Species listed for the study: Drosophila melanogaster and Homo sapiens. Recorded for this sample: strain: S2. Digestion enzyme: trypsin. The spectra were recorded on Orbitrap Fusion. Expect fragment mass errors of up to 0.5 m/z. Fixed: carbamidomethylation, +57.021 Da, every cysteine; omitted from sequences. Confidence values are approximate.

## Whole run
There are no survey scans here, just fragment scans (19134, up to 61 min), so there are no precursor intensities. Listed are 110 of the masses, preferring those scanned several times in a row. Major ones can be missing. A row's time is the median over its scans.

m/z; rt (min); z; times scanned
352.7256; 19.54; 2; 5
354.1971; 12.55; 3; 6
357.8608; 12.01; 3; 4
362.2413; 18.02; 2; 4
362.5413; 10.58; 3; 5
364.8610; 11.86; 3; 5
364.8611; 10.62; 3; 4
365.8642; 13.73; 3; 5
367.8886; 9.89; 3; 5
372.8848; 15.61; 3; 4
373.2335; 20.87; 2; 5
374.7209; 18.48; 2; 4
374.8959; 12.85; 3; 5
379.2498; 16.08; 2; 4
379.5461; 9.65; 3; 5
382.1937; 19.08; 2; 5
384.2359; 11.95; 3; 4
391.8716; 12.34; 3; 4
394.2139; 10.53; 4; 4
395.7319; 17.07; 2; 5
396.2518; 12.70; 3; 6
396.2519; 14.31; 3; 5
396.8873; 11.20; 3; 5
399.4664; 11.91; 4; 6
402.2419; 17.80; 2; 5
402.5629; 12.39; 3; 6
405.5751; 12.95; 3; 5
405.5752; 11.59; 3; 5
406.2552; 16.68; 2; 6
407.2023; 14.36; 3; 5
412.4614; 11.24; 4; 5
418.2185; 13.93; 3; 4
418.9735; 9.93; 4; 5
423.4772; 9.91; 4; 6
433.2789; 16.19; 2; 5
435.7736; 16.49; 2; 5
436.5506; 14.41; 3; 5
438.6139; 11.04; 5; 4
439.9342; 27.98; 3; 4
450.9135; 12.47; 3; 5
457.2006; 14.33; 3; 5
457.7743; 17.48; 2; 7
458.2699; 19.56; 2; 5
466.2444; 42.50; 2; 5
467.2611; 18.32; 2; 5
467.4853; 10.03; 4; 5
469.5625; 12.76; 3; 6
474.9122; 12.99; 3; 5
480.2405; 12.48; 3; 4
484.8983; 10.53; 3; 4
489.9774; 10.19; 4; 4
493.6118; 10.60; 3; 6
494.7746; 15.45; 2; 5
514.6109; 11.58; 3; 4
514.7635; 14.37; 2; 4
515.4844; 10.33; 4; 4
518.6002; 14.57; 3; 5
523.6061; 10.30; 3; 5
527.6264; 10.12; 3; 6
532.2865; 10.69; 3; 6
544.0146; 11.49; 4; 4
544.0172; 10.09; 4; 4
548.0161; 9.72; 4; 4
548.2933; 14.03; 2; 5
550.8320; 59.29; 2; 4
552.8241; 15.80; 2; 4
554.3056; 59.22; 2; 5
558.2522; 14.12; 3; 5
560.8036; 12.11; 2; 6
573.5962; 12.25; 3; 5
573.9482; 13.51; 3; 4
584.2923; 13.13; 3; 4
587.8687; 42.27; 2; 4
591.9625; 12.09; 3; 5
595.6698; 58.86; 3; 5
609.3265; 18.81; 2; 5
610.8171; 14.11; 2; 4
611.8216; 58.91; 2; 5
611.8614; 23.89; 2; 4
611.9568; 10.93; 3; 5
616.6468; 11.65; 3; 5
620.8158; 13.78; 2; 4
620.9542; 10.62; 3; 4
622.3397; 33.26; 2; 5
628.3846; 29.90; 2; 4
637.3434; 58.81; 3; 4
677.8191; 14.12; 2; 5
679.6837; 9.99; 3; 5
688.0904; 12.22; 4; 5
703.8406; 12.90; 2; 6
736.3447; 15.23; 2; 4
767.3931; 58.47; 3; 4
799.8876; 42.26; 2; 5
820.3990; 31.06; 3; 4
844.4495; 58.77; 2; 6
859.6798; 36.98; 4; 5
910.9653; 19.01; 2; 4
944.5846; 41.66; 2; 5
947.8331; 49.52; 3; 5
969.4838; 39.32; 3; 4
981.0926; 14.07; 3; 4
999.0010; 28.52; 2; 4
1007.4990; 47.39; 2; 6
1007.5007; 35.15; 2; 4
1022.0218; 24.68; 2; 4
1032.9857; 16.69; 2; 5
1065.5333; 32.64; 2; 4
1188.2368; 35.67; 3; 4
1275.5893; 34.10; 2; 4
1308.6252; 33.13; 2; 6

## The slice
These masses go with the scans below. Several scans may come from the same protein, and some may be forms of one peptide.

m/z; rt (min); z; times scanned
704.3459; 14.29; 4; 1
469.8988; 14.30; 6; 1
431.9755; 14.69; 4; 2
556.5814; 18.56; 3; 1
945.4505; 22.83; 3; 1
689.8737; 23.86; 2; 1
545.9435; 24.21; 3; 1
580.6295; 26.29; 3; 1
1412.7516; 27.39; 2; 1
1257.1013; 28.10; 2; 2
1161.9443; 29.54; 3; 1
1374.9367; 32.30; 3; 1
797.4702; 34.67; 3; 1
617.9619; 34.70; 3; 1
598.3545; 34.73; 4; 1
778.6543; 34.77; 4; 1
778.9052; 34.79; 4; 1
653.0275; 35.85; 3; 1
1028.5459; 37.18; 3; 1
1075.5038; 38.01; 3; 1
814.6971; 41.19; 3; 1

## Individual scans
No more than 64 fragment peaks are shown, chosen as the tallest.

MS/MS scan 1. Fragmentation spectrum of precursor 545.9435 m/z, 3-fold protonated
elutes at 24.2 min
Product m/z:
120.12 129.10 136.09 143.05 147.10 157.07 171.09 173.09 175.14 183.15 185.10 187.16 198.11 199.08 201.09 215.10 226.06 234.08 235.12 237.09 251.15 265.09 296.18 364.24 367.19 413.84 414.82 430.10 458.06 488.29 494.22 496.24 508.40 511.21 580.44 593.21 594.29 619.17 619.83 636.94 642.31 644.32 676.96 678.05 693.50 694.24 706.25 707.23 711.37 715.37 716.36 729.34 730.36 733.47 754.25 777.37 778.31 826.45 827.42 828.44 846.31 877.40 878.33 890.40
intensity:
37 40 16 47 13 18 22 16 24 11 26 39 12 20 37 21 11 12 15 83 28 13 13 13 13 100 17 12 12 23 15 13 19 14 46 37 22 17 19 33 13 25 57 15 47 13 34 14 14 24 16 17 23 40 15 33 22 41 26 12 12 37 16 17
Sequence: AVIDFDEMAGGLNKR
Confidence in the match: firm, 99%
Competing matches: n/a
From: Signal recognition particle 54 kDa protein (Srp54k, Q9V3D9)
Interpreted peaks:
- 120.12: immonium F
- 143.05: a2+
- 157.07: y1-H2O+
- 171.09: b2+
- 175.14: y1+
- 619.17: y11++
- 644.32: y6+
- 676.96: y12++
- 715.37: y7+
- 733.47: y13++
- 846.31: y8+

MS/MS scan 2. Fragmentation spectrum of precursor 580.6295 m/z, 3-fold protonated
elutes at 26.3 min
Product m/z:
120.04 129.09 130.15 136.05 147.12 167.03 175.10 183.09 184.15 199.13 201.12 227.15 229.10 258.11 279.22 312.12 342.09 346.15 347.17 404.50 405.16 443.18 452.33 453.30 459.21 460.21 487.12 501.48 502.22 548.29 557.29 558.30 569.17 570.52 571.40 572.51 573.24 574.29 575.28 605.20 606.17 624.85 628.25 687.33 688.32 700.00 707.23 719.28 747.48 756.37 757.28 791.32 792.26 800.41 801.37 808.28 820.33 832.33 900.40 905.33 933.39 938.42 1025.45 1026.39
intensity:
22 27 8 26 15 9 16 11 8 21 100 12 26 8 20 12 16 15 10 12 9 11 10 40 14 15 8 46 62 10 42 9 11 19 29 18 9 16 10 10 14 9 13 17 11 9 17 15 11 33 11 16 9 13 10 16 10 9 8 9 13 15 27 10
Sequence: DISYVHSFYAPLTAR
Confidence in the match: firm, 99%
Competing matches: n/a
From: Vacuolar protein sorting-associated protein 33A (car, Q9Y1I2)
Interpreted peaks:
- 120.04: immonium F
- 136.05: immonium Y
- 175.10: y1+
- 201.12: a2+
- 229.10: b2+
- 279.22: y5++
- 347.17: y3+
- 443.18: y4-NH3+
- 460.21: y4+
- 557.29: y5+
- 558.30: y5+ M+1
- 628.25: y6+
- 687.33: a6+
- 756.37: y13++
- 791.32: y7+
- 792.26: y7+ M+1
- 938.42: y8+
- 1025.45: y9+
- 1026.39: y9+ M+1

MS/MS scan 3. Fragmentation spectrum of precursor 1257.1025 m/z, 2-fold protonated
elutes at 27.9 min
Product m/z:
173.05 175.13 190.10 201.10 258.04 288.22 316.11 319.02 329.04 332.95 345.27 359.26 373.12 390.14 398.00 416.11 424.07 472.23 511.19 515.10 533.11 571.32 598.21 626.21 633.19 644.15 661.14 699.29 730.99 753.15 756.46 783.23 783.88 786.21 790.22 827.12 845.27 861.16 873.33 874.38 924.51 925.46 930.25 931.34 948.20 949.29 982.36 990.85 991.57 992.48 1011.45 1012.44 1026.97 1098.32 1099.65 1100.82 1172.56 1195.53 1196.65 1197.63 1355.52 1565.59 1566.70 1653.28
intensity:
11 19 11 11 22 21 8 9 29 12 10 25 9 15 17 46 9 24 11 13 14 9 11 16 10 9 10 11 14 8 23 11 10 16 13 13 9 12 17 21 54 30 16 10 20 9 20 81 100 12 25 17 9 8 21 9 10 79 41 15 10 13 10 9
Sequence: SIN[+0.9840]GCPCASPICPSSPAGQVLALR
Confidence in the match: firm, 98%
Competing matches: n/a
From: Heat shock protein 26 (Hsp26, P02517)
Interpreted peaks:
- 173.05: a2+
- 175.13: y1+
- 201.10: b2+
- 288.22: y2+
- 316.11: b3+
- 345.27: a4+
- 359.26: y3+
- 373.12: b4+
- 472.23: y4+
- 515.10: b5-H2O+
- 533.11: b5+
- 571.32: y5+
- 598.21: y12++
- 699.29: y6+
- 756.46: y7+
- 790.22: b7+
- 827.12: y16++
- 861.16: b8+
- 924.51: y9+
- 925.46: y9+ M+1
- 930.25: b9-H2O+
- 948.20: b9+
- 949.29: b9+ M+1
- 990.85: y19++
- 1011.45: y10+
- 1012.44: y10+ M+1
- 1099.65: y21++
- 1195.53: y12+
- 1196.65: y12+ M+1
- 1355.52: y13+
- 1565.59: y15+
- 1566.70: y15+ M+1

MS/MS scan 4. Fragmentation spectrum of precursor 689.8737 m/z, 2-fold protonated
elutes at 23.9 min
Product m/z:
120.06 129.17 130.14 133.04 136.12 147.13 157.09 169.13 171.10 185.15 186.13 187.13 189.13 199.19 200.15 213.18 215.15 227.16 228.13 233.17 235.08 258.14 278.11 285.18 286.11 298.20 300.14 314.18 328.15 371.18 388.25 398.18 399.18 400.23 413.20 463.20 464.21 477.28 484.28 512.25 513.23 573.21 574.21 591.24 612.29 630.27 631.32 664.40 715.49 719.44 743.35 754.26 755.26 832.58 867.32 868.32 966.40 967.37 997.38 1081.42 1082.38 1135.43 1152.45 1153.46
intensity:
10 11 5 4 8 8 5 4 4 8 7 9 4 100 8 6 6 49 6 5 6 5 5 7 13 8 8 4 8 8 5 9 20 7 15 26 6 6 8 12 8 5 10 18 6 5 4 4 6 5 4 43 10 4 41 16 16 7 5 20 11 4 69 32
Sequence: IIADVLYQGQMK
Confidence in the match: firm, 99%
Competing matches: n/a
From: LD24355p (Dmel\CG3163, Q9W1C8)
Interpreted peaks:
- 136.12: immonium Y
- 147.13: y1+
- 199.19: a2+
- 227.16: b2+
- 278.11: y2+
- 298.20: b3+
- 388.25: y3-H2O+
- 413.20: b4+
- 463.20: y4+
- 464.21: y4+ M+1
- 484.28: a5+
- 512.25: b5+
- 573.21: y5-H2O+
- 574.21: y5-NH3+
- 591.24: y5+
- 754.26: y6+
- 755.26: y6+ M+1
- 867.32: y7+
- 868.32: y7+ M+1
- 966.40: y8+
- 967.37: y8+ M+1
- 1081.42: y9+
- 1082.38: y9+ M+1
- 1135.43: y10-NH3+
- 1152.45: y10+
- 1153.46: y10+ M+1

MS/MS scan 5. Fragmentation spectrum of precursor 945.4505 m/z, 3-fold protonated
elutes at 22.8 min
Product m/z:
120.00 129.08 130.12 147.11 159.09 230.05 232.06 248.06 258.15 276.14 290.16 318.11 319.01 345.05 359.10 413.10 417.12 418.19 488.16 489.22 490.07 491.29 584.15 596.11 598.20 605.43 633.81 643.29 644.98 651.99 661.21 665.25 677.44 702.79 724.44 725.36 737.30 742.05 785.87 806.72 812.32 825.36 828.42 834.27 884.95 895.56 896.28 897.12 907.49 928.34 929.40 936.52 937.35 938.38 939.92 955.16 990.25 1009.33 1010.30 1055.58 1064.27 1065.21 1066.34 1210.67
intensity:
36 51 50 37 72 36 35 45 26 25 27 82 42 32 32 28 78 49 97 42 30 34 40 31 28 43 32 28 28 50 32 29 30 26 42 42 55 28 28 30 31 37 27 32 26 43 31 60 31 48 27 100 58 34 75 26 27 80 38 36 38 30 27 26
Sequence: ACIAGHDGNIWAQSSGFEVTKEELSK
Confidence in the match: good, 90%
Competing matches: n/a
From: Profilin (chic, P25843)
Interpreted peaks:
- 120.00: immonium F
- 129.08: y1-H2O+
- 147.11: y1+
- 159.09: immonium W
- 232.06: b2+
- 345.05: b3+
- 598.20: b11++
- 605.43: y5+
- 633.81: b12++ or y11++
- 677.44: y12++
- 725.36: b7+
- 834.27: y7+
- 896.28: b9+
- 897.12: b25+++
- 1009.33: b10+
- 1010.30: b10+ M+1
- 1055.58: y19++

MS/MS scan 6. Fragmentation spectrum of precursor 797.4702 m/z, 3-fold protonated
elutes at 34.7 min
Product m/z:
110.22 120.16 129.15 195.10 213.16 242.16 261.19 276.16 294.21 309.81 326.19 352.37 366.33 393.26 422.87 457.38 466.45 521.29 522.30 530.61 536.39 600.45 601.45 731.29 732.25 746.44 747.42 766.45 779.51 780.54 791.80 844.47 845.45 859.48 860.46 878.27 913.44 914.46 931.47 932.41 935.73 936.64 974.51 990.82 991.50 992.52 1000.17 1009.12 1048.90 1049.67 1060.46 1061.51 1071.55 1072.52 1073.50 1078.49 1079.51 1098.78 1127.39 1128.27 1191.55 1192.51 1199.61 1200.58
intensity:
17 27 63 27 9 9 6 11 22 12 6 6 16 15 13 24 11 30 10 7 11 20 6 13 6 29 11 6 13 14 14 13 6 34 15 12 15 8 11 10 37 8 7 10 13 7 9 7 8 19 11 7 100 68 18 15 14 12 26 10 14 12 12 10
Sequence: HGVVQPLLSFIKPDIPITFLR
Confidence in the match: firm, 99%
Competing matches: n/a
From: Importin subunit alpha (Kap-alpha3, Q9V455)
Interpreted peaks:
- 120.16: immonium F
- 195.10: b2+
- 261.19: b5++
- 276.16: b3-H2O+
- 294.21: b3+
- 309.81: b6++
- 366.33: b7++
- 393.26: b4+
- 422.87: b8++
- 466.45: b9++
- 521.29: b5+
- 522.30: b5+ M+1
- 536.39: y4+
- 600.45: y10++ or b6-H2O+
- 731.29: b7+
- 732.25: b7+ M+1
- 746.44: y6+
- 747.42: y6+ M+1
- 766.45: b14++
- 791.80: parent-H2O+++
- 844.47: b8+
- 845.45: b8+ M+1
- 859.48: y7+
- 860.46: y7+ M+1
- 913.44: b9-H2O+
- 914.46: b9-H2O+ M+1
- 931.47: b9+
- 935.73: y16++
- 974.51: y8+
- 1071.55: y9+
- 1072.52: y9+ M+1
- 1078.49: b10+
- 1098.78: y19++
- 1127.39: y20++
- 1191.55: b11+
- 1192.51: b11+ M+1
- 1199.61: y10+
- 1200.58: y10+ M+1

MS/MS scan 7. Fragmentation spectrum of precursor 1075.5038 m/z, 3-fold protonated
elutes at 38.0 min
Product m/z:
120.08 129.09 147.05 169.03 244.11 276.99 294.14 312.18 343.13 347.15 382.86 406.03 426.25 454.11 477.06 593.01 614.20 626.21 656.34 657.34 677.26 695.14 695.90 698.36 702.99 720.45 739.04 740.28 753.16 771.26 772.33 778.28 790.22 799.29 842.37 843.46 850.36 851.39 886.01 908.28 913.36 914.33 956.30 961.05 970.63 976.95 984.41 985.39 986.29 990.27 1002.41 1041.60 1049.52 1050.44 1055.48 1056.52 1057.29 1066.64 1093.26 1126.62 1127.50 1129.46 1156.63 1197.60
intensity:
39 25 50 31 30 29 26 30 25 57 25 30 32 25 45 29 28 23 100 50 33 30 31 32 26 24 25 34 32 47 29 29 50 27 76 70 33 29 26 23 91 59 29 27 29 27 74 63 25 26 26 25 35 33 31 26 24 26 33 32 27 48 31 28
Sequence: MSPNNSANEFCANIFEEAAAAAAADPVISIK isolated at M+1
Confidence in the match: speculative, 25%
Competing matches: MSPN[+0.9840]NSANEFCANIFEEAAAAAAADPVISIK, speculative, 20%; MSPNN[+0.9840]SANEFCANIFEEAAAAAAADPVISIK, speculative, 20%; MSPNNSAN[+0.9840]EFCANIFEEAAAAAAADPVISIK, speculative, 15%; another sequence or form, speculative, 20%
From: LD24355p (Dmel\CG3163, Q9W1C8), if the peptide is right
Interpreted peaks (top candidate):
- 120.08: immonium F
- 129.09: y1-H2O+
- 147.05: y1+
- 347.15: y3+
- 614.20: b6-NH3+
- 656.34: y6+
- 657.34: y6+ M+1
- 771.26: y7+
- 772.33: y7+ M+1
- 799.29: b8-NH3+
- 842.37: y8+
- 913.36: y9+
- 914.33: y9+ M+1
- 984.41: y10+
- 1049.52: b19++
- 1055.48: y11+
- 1056.52: y11+ M+1
- 1066.64: y21++
- 1126.62: y12+
- 1127.50: y12+ M+1
- 1197.60: y13+

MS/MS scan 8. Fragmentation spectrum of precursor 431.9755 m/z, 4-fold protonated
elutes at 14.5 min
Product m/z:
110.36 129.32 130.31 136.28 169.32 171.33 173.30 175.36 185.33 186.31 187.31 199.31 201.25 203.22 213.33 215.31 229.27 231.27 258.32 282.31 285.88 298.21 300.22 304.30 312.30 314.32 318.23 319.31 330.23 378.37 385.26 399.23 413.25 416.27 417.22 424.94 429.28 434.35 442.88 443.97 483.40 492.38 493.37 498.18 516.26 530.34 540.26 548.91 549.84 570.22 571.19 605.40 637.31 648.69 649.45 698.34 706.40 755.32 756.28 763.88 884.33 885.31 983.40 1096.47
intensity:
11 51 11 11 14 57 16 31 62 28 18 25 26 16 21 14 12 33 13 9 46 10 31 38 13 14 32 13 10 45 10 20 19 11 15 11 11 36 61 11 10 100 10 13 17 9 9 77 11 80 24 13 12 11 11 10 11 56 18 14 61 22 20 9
Sequence: VVDDSILVEGKHEER
Confidence in the match: firm, 99%
Competing matches: n/a
From: Heat shock protein 26 (Hsp26, P02517)
Interpreted peaks:
- 175.36: y1+
- 285.88: y4++ or a3+
- 304.30: y2+
- 314.32: b3+
- 378.37: y6++
- 429.28: b4+
- 442.88: y7++
- 492.38: y8++
- 498.18: b5-H2O+
- 516.26: b5+
- 548.91: y9++
- 570.22: y4+
- 571.19: y4+ M+1
- 605.40: y10++
- 648.69: y11++
- 698.34: y5+
- 706.40: y12++
- 755.32: y6+
- 756.28: y6+ M+1
- 763.88: y13++
- 884.33: y7+
- 885.31: y7+ M+1
- 983.40: y8+
- 1096.47: y9+

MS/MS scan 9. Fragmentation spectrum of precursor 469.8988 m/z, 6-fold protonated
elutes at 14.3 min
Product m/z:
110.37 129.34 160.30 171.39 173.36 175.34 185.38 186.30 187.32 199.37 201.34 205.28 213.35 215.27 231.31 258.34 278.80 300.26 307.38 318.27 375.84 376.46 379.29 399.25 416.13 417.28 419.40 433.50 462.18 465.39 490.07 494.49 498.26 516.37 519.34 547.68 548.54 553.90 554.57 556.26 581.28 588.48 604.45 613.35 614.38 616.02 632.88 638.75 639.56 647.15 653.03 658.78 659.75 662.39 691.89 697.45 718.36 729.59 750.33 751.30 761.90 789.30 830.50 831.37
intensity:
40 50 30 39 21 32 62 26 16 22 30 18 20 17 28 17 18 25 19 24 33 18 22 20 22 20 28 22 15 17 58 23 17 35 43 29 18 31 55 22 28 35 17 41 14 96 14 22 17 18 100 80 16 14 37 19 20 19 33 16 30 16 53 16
Sequence: VVDDSILVEGKHEERQDDHGHIMR
Confidence in the match: firm, 99%
Competing matches: n/a
From: Heat shock protein 26 (Hsp26, P02517)
Interpreted peaks:
- 110.37: immonium H
- 171.39: a2+
- 175.34: y1+
- 199.37: b2+
- 278.80: y4++
- 307.38: y5++
- 375.84: y6++
- 419.40: y3+
- 433.50: y7++
- 498.26: b5-H2O+
- 516.37: b5+
- 556.26: y4+
- 613.35: y5+
- 614.38: y5+ M+1
- 616.02: y15+++
- 647.15: b12++
- 658.78: y16+++
- 691.89: y17+++
- 697.45: y11++
- 750.33: y6+
- 751.30: y6+ M+1
- 761.90: y12++
- 830.50: y13++

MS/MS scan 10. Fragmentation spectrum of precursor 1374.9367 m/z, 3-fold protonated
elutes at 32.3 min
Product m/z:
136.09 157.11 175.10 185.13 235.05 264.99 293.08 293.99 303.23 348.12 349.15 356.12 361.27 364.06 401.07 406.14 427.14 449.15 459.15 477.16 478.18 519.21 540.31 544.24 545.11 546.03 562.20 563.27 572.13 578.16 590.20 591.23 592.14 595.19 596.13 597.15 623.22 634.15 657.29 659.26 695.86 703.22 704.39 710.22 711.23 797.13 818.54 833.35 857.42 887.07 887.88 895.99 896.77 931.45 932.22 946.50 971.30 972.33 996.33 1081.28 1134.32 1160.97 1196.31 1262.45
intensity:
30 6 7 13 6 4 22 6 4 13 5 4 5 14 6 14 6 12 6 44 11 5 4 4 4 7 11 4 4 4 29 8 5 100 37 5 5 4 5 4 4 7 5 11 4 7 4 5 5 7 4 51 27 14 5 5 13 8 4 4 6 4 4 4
Sequence: LAYEIIDQYFTDEGEQTNMAPTSDGAQYNFDPHADR
Confidence in the match: firm, 99%
Competing matches: n/a
From: Importin subunit alpha (Kap-alpha3, Q9V455)
Interpreted peaks:
- 136.09: immonium Y
- 175.10: y1+
- 185.13: b2+
- 348.12: b3+
- 449.15: a4+
- 459.15: b4-H2O+
- 477.16: b4+
- 478.18: b4+ M+1
- 562.20: a5+
- 572.13: b5-H2O+
- 578.16: y5-NH3+
- 590.20: b5+
- 591.23: b5+ M+1
- 595.19: y5+
- 596.13: y5+ M+1
- 695.86: y12++
- 703.22: b6+
- 710.22: y6+
- 711.23: y6+ M+1
- 857.42: y7+
- 895.99: y16++
- 931.45: y17++
- 946.50: b8+
- 971.30: y8+
- 972.33: y8+ M+1
- 1134.32: y9+
- 1262.45: y10+

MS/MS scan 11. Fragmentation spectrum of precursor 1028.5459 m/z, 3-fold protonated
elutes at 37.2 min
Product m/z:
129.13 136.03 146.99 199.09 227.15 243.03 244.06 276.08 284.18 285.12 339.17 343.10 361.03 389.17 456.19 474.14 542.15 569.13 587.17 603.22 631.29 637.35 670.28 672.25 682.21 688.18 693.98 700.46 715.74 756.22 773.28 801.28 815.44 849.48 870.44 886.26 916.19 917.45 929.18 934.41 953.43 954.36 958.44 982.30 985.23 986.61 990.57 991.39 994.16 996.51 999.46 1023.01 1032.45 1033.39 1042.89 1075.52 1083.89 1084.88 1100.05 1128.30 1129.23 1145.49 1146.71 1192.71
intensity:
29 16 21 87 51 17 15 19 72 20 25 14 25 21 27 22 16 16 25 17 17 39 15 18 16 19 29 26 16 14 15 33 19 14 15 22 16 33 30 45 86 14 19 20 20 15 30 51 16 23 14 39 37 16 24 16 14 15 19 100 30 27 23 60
Sequence: LLGMGDIEGLIDKVNELKLDGNDELLEK
Confidence in the match: firm, 99%
Competing matches: n/a
From: Signal recognition particle 54 kDa protein (Srp54k, Q9V3D9)
Interpreted peaks:
- 129.13: y1-H2O+
- 146.99: y1+
- 199.09: a2+
- 227.15: b2+
- 276.08: y2+
- 284.18: b3+
- 389.17: y3+
- 587.17: b6+
- 631.29: y5+
- 637.35: y11++
- 693.98: y12++
- 700.46: b7+
- 815.44: y14++
- 849.48: b16++
- 917.45: y8+
- 929.18: y16++
- 934.41: y25+++
- 953.43: y26+++
- 986.61: y17++
- 999.46: b10+
- 1032.45: y9+
- 1033.39: y9+ M+1
- 1042.89: y18++
- 1100.05: y19++
- 1128.30: y20++
- 1145.49: y10+
- 1192.71: y21++

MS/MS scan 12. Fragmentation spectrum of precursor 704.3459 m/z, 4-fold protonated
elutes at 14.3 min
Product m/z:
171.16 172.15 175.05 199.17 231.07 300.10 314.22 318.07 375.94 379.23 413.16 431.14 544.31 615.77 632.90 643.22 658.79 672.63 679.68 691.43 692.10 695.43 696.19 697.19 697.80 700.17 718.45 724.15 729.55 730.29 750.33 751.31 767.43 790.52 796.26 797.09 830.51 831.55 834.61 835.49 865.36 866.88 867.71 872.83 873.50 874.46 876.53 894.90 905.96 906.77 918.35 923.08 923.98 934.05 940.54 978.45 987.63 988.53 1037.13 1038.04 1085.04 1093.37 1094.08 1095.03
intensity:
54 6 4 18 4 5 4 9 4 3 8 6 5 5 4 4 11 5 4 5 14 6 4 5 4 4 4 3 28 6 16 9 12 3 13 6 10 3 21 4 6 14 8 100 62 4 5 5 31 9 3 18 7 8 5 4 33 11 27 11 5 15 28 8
The same neutral mass as scan 9, at another charge and at about the same time. The peaks in common include scan 9's b2+, y1+, y6+, y13++, y16+++ and y17+++.
Sequence: VVDDSILVEGKHEERQDDHGHIMR
Confidence in the match: firm, 99%
Competing matches: n/a
From: Heat shock protein 26 (Hsp26, P02517)
Interpreted peaks:
- 171.16: a2+
- 175.05: y1+
- 199.17: b2+
- 314.22: b3+
- 632.90: y10++
- 658.79: y16+++
- 692.10: y17+++
- 729.55: y18+++
- 750.33: y6+
- 751.31: y6+ M+1
- 796.26: y20+++
- 830.51: y13++
- 834.61: y21+++
- 865.36: y7+
- 872.83: y22+++
- 905.96: y23+++
- 923.08: y15++
- 987.63: y16++
- 1037.13: y17++
- 1093.37: y18++ or b19-NH3++

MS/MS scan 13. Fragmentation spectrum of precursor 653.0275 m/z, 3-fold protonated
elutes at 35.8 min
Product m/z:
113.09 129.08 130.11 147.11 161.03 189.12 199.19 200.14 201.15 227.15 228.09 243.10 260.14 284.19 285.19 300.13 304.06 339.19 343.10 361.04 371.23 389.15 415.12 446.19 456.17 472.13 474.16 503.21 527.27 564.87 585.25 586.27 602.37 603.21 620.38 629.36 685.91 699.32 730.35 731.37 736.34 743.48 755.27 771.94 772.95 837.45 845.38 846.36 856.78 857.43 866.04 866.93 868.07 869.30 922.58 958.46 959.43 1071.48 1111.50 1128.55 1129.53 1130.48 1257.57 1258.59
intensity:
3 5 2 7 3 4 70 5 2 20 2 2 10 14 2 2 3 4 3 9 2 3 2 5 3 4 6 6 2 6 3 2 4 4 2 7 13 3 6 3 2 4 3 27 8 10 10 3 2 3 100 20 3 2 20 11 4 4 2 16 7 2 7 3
Compared with scan 11, the neutral mass is about 1126.56 Da lighter. Recurring here: that scan's b2+, b3+ and y1+. Shifted by that mass, divided by the ion's charge: scan 11's y20++ to 564.87 (y10++ here), y21++ to 629.36 (y11++ here).
Sequence: LLGMGDIEGLIDKVNELK
Confidence in the match: firm, 99%
Competing matches: n/a
From: Signal recognition particle 54 kDa protein (Srp54k, Q9V3D9)
Interpreted peaks:
- 129.08: y1-H2O+
- 147.11: y1+
- 199.19: a2+
- 227.15: b2+
- 243.10: y2-NH3+
- 260.14: y2+
- 284.19: b3+
- 389.15: y3+
- 415.12: b4+
- 472.13: b5+
- 503.21: y4+
- 527.27: y9-H2O++
- 564.87: y10++
- 585.25: y5-NH3+
- 602.37: y5+
- 629.36: y11++
- 685.91: y12++
- 730.35: y6+
- 731.37: y6+ M+1
- 743.48: y13++
- 771.94: y14++
- 837.45: y15++
- 845.38: y7+
- 846.36: y7+ M+1
- 866.04: y16++
- 922.58: y17++
- 958.46: y8+
- 959.43: y8+ M+1
- 1071.48: y9+
- 1128.55: y10+
- 1129.53: y10+ M+1
- 1257.57: y11+
- 1258.59: y11+ M+1

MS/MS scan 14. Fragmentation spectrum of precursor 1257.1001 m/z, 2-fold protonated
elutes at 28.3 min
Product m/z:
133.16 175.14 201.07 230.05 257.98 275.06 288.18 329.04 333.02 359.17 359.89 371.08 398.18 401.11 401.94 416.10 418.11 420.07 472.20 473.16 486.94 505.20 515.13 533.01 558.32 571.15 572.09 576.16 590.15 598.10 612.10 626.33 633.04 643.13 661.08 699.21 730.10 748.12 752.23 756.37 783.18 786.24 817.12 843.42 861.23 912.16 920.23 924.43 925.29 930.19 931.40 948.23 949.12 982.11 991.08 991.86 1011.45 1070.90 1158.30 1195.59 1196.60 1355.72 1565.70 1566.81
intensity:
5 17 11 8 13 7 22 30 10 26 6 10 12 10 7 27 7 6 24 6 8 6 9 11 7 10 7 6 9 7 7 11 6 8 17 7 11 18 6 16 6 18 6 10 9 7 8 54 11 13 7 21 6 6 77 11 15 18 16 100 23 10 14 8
The same precursor as scan 3 and at about the same time. Shared peaks include scan 3's y7+, y9+, y10+, y12+, y12++, y13+, y15+ and y19++.
Sequence: SIN[+0.9840]GCPCASPICPSSPAGQVLALR
Confidence in the match: good, 95%
Competing matches: n/a
From: Heat shock protein 26 (Hsp26, P02517)
Interpreted peaks:
- 175.14: y1+
- 201.07: b2+
- 288.18: y2+
- 359.17: y3+
- 472.20: y4+
- 473.16: y4+ M+1
- 505.20: a5+
- 515.13: b5-H2O+
- 533.01: b5+
- 571.15: y5+
- 598.10: y12++
- 612.10: b6-H2O+
- 699.21: y6+
- 756.37: y7+
- 783.18: y15++
- 861.23: b8+
- 920.23: a9+
- 924.43: y9+
- 925.29: y9+ M+1
- 930.19: b9-H2O+
- 948.23: b9+
- 949.12: b9+ M+1
- 982.11: y19-H2O++
- 991.08: y19++
- 1011.45: y10+
- 1070.90: y20++
- 1158.30: b11+
- 1195.59: y12+
- 1196.60: y12+ M+1
- 1355.72: y13+
- 1565.70: y15+
- 1566.81: y15+ M+1

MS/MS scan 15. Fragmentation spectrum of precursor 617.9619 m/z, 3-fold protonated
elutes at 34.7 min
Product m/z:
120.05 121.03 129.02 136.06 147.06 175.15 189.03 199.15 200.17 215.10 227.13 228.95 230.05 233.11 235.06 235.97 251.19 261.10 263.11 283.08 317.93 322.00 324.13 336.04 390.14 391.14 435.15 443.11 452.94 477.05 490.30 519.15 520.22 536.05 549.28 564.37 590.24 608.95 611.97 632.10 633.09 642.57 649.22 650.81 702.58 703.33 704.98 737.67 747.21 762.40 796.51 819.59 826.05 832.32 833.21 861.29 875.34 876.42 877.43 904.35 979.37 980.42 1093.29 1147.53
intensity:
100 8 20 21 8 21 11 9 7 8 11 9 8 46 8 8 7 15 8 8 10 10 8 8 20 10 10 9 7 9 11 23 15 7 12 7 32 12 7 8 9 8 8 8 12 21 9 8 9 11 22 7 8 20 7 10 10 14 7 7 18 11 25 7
Sequence: FLGMFYNFEIFHMR
Confidence in the match: firm, 99%
Competing matches: n/a
From: Eukaryotic translation initiation factor 3 subunit B (eIF3b, Q0E940)
Interpreted peaks:
- 120.05: immonium F
- 136.06: immonium Y
- 175.15: y1+
- 233.11: a2+
- 261.10: b2+
- 443.11: y3+
- 490.30: y7++
- 590.24: y4+
- 611.97: parent-H2O+++
- 702.58: y10++
- 703.33: y5+
- 796.51: y12++
- 832.32: y6+
- 833.21: y6+ M+1
- 979.37: y7+
- 980.42: y7+ M+1

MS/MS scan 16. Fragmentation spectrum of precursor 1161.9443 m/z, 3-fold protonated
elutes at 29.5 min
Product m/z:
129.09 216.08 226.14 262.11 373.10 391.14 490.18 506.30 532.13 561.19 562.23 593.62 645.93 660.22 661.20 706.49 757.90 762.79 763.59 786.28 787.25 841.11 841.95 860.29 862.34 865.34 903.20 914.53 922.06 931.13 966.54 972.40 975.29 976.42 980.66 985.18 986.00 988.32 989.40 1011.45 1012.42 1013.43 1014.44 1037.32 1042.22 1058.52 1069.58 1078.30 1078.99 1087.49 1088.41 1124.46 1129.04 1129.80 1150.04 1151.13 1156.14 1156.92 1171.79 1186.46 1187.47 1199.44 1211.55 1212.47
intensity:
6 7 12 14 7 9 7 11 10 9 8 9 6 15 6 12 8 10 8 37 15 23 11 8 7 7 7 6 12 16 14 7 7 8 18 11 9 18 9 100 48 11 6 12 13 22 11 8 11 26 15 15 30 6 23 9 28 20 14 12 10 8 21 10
Sequence: VPDGYKAEQVVSQLSSDGVLTVSIPKPQAVEDK
Confidence in the match: firm, 99%
Competing matches: n/a
From: Heat shock protein 26 (Hsp26, P02517)
Interpreted peaks:
- 129.09: y1-H2O+
- 262.11: y2+
- 373.10: y3-H2O+
- 391.14: y3+
- 490.18: y4+
- 506.30: y9++
- 532.13: b5+
- 561.19: y5+
- 660.22: b6+
- 661.20: b6+ M+1
- 706.49: y13++
- 757.90: b14++
- 762.79: y14++
- 786.28: y7+
- 787.25: y7+ M+1
- 841.11: y16++
- 860.29: b8+
- 914.53: y8+
- 922.06: b18-H2O++
- 931.13: b18++
- 976.42: y19-H2O++
- 980.66: b19++
- 988.32: b9+
- 989.40: b9+ M+1
- 1011.45: y9+
- 1012.42: y9+ M+1
- 1037.32: b20++
- 1042.22: y20++
- 1078.99: b21-NH3++ or b21-H2O++
- 1087.49: b10+ or b21++
- 1124.46: y10+
- 1129.04: y32+++
- 1150.04: y22++
- 1156.14: parent-H2O+++
- 1186.46: b11+
- 1187.47: b11+ M+1
- 1211.55: y11+
- 1212.47: y11+ M+1

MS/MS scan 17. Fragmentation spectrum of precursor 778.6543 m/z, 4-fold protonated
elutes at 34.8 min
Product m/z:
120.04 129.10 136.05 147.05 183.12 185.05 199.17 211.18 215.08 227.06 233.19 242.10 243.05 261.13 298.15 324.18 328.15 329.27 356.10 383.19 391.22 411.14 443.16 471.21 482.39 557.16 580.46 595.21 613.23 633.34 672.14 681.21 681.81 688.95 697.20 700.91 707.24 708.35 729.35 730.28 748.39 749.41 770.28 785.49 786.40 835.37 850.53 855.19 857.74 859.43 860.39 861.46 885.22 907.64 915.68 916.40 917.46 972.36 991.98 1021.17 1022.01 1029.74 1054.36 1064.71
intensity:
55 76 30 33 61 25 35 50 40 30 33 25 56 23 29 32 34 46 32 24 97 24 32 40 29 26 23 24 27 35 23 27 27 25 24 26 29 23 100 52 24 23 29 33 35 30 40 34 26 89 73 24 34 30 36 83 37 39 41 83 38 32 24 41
Sequence: GGGALSAVAATQSPIIFIGTGEHIDDLEPFK
Confidence in the match: firm, 99%
Competing matches: n/a
From: Signal recognition particle 54 kDa protein (Srp54k, Q9V3D9)
Interpreted peaks:
- 120.04: immonium F
- 129.10: y1-H2O+
- 147.05: y1+
- 243.05: b4+
- 356.10: b5+
- 391.22: y3+
- 443.16: b6+
- 595.21: b8-H2O+
- 613.23: b8+
- 633.34: y5+
- 681.21: y18+++
- 688.95: b16-H2O++
- 700.91: y12++
- 748.39: y6+
- 859.43: y15++
- 916.40: y16++
- 972.36: y17++
- 1021.17: y18++
- 1054.36: b13-NH3+
- 1064.71: y19++

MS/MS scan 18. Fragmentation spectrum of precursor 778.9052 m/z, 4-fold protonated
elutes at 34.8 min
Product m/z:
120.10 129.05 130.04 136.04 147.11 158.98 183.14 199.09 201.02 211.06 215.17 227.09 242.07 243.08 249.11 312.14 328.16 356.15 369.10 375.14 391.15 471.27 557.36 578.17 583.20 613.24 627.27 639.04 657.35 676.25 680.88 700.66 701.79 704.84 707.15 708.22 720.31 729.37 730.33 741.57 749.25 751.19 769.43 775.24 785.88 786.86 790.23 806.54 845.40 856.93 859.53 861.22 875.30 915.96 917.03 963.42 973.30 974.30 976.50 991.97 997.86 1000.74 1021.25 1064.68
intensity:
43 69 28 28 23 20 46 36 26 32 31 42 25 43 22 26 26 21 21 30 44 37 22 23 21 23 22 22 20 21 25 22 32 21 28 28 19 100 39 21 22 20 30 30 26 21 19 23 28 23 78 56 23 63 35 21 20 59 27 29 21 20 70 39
Sequence: GGGALSAVAATQSPIIFIGTGEHIDDLEPFK isolated at M+1
Confidence in the match: firm, 98%
Competing matches: n/a
From: Signal recognition particle 54 kDa protein (Srp54k, Q9V3D9)
Interpreted peaks:
- 120.10: immonium F
- 129.05: y1-H2O+
- 147.11: y1+
- 243.08: b4+
- 328.16: a5+
- 356.15: b5+
- 391.15: y3+
- 557.36: y9++
- 613.24: b8+
- 729.37: y13++
- 785.88: y14++
- 845.40: y7-H2O+
- 856.93: b19++
- 859.53: y15++
- 915.96: y16++
- 976.50: y8+
- 1021.25: y18++
- 1064.68: y19++

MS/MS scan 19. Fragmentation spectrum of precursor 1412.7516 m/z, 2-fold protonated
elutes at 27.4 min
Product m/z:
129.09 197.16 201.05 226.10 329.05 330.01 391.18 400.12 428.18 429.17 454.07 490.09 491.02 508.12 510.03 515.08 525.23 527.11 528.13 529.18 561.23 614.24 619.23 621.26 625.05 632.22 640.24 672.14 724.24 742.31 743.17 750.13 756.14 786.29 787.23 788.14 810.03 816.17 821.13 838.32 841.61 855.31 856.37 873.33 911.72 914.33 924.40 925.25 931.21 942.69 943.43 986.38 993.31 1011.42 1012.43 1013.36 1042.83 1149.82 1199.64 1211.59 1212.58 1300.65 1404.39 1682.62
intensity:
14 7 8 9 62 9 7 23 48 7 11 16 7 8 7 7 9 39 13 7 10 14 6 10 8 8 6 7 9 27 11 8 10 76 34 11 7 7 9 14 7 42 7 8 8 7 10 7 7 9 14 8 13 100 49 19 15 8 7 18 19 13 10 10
Against scan 16, the neutral mass is about 659.32 Da lighter. Shared peaks include that scan's y3+, y4+, y5+, y7+, y9+, y11+ and y22++. Moved by the same mass: scan 16's b8+ to 201.05 (b2+ here), b9+ to 329.05 (b3+ here), b11+ to 527.11 (b5+ here).
Sequence: AEQVVSQLSSDGVLTVSIPKPQAVEDK
Confidence in the match: firm, 99%
Competing matches: n/a
From: Heat shock protein 26 (Hsp26, P02517)
Interpreted peaks:
- 129.09: y1-H2O+
- 201.05: b2+
- 329.05: b3+
- 391.18: y3+
- 400.12: a4+
- 428.18: b4+
- 429.17: b4+ M+1
- 490.09: y4+
- 491.02: y4+ M+1
- 510.03: b5-NH3+
- 527.11: b5+
- 528.13: b5+ M+1
- 561.23: y5+
- 614.24: b6+
- 672.14: y6-NH3+
- 724.24: b7-H2O+
- 742.31: b7+
- 743.17: b7+ M+1
- 786.29: y7+
- 787.23: y7+ M+1
- 838.32: b8-NH3+
- 855.31: b8+
- 856.37: b8+ M+1
- 924.40: b9-H2O+
- 1011.42: y9+
- 1012.43: y9+ M+1
- 1149.82: y22++
- 1199.64: y23++
- 1211.59: y11+
- 1300.65: b13+

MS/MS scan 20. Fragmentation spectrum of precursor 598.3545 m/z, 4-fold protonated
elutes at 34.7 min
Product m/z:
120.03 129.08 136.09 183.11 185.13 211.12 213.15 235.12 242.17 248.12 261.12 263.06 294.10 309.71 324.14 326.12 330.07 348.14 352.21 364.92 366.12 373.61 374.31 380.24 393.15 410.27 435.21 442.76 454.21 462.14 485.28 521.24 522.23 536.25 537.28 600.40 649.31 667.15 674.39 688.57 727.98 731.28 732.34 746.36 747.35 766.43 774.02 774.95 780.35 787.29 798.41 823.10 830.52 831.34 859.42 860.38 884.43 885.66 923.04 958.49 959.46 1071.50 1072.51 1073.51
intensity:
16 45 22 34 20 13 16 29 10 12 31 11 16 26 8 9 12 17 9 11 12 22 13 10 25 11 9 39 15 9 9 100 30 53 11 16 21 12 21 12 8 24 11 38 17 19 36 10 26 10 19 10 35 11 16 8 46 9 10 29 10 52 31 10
Same neutral mass as scan 6, at another charge and at about the same time. Recurring here: scan 6's b6++, b7+, b7++, b14++, y4+, y6+, y7+ and y9+.
Sequence: HGVVQPLLSFIKPDIPITFLR
Confidence in the match: firm, 99%
Competing matches: n/a
From: Importin subunit alpha (Kap-alpha3, Q9V455)
Interpreted peaks:
- 120.03: immonium F
- 261.12: b5++
- 294.10: b3+
- 309.71: b6++
- 366.12: b7++
- 373.61: y6++
- 393.15: b4+
- 435.21: y3+
- 521.24: b5+
- 522.23: b5+ M+1
- 536.25: y4+
- 537.28: y4+ M+1
- 600.40: y10++
- 649.31: y5+
- 731.28: b7+
- 732.34: b7+ M+1
- 746.36: y6+
- 747.35: y6+ M+1
- 766.43: b14++
- 774.02: y13++
- 823.10: b15++
- 830.52: y14++
- 859.42: y7+
- 860.38: y7+ M+1
- 1071.50: y9+
- 1072.51: y9+ M+1

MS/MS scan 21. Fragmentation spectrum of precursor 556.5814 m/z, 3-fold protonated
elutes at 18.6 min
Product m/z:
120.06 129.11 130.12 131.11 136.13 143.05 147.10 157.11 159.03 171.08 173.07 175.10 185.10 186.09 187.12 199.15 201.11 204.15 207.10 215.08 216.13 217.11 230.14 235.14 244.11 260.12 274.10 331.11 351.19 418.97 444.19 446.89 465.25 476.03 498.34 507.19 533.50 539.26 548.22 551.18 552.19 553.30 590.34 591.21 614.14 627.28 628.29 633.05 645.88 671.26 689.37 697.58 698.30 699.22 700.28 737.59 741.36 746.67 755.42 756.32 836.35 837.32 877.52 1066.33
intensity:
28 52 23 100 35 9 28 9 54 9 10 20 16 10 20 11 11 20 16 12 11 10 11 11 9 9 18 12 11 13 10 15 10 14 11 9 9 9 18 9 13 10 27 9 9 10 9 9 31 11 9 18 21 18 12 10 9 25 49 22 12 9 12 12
Sequence: SADSQLDDHFSNFGK
Confidence in the match: firm, 99%
Competing matches: n/a
From: LD24355p (Dmel\CG3163, Q9W1C8)
Interpreted peaks:
- 120.06: immonium F
- 129.11: y1-H2O+
- 131.11: a2+
- 147.10: y1+
- 159.03: b2+
- 187.12: y2-NH3+
- 204.15: y2+
- 274.10: b3+
- 351.19: y3+
- 418.97: y7++
- 465.25: y4+
- 552.19: y5+
- 590.34: y10++
- 698.30: y12++
- 755.42: y13++
- 836.35: y7+
- 1066.33: y9+

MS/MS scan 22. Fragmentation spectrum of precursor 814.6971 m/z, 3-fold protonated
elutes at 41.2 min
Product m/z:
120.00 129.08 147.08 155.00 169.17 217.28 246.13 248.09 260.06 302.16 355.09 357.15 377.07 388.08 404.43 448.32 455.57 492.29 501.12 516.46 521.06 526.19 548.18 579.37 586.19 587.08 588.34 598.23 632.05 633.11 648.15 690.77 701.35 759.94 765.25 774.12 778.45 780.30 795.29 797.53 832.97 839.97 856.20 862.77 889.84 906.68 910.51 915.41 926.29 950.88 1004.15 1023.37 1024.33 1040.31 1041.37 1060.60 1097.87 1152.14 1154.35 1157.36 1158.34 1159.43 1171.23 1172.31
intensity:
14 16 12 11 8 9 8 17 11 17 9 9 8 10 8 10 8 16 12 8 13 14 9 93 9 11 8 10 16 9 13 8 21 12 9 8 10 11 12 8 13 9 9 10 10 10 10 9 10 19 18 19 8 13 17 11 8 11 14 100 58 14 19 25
Sequence: MGPFSQFMNMIPGFSQDFMTK isolated at M+1
Confidence in the match: good, 95%
Competing matches: n/a
From: Signal recognition particle 54 kDa protein (Srp54k, Q9V3D9)
Interpreted peaks:
- 120.00: immonium F
- 147.08: y1+
- 248.09: y2+
- 526.19: y4+
- 579.37: y10++
- 586.19: b10++
- 648.15: b6+
- 701.35: y12++
- 795.29: b7+
- 856.20: y7+
- 926.29: b8+
- 1040.31: b9+
- 1097.87: b19++
- 1157.36: y10+
- 1158.34: y10+ M+1

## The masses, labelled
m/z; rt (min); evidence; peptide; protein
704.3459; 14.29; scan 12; VVDDSILVEGKHEERQDDHGHIMR; Hsp26
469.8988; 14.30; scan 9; VVDDSILVEGKHEERQDDHGHIMR; Hsp26
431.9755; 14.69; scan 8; VVDDSILVEGKHEER; Hsp26
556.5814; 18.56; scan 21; SADSQLDDHFSNFGK; LD24355p (Q9W1C8)
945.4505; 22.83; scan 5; ACIAGHDGNIWAQSSGFEVTKEELSK; chic
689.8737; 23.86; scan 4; IIADVLYQGQMK; LD24355p (Q9W1C8)
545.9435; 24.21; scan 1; AVIDFDEMAGGLNKR; Srp54k
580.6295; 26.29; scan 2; DISYVHSFYAPLTAR; car
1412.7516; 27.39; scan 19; AEQVVSQLSSDGVLTVSIPKPQAVEDK; Hsp26
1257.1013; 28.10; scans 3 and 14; SIN[+0.9840]GCPCASPICPSSPAGQVLALR; Hsp26
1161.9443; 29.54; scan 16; VPDGYKAEQVVSQLSSDGVLTVSIPKPQAVEDK; Hsp26
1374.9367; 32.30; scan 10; LAYEIIDQYFTDEGEQTNMAPTSDGAQYNFDPHADR; Kap-alpha3
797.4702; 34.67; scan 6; HGVVQPLLSFIKPDIPITFLR; Kap-alpha3
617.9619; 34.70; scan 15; FLGMFYNFEIFHMR; eIF3b
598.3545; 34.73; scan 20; HGVVQPLLSFIKPDIPITFLR; Kap-alpha3
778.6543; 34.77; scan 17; GGGALSAVAATQSPIIFIGTGEHIDDLEPFK; Srp54k
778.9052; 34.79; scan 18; GGGALSAVAATQSPIIFIGTGEHIDDLEPFK isolated at M+1; Srp54k
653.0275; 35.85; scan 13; LLGMGDIEGLIDKVNELK; Srp54k
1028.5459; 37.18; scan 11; LLGMGDIEGLIDKVNELKLDGNDELLEK; Srp54k
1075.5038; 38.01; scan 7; MSPNNSANEFCANIFEEAAAAAAADPVISIK isolated at M+1 (only a guess); LD24355p (Q9W1C8), if the peptide is right
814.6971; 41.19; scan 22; MGPFSQFMNMIPGFSQDFMTK isolated at M+1; Srp54k

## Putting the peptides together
- Scans 1, 11, 13, 17, 18 and 22: 5 peptides of Signal recognition particle 54 kDa protein (Srp54k, Q9V3D9). These scans cover residues 58-72, 256-286, 294-321 and 342-362 of its 508 residues.
- Scans 3, 8, 9, 12, 14, 16 and 19: 5 peptides of Heat shock protein 26 (Hsp26, P02517). These scans cover residues 44-67, 107-130 and 138-170 of its 208 residues.
- Scans 4 and 21: 2 peptides of LD24355p (Dmel\CG3163, Q9W1C8). These scans cover residues 298-312 and 332-343 of its 368 residues. Scan 7 may belong here too.
- Scans 6, 10 and 20: 2 peptides of Importin subunit alpha (Kap-alpha3, Q9V455). These scans cover residues 193-213 and 471-506 of its 514 residues.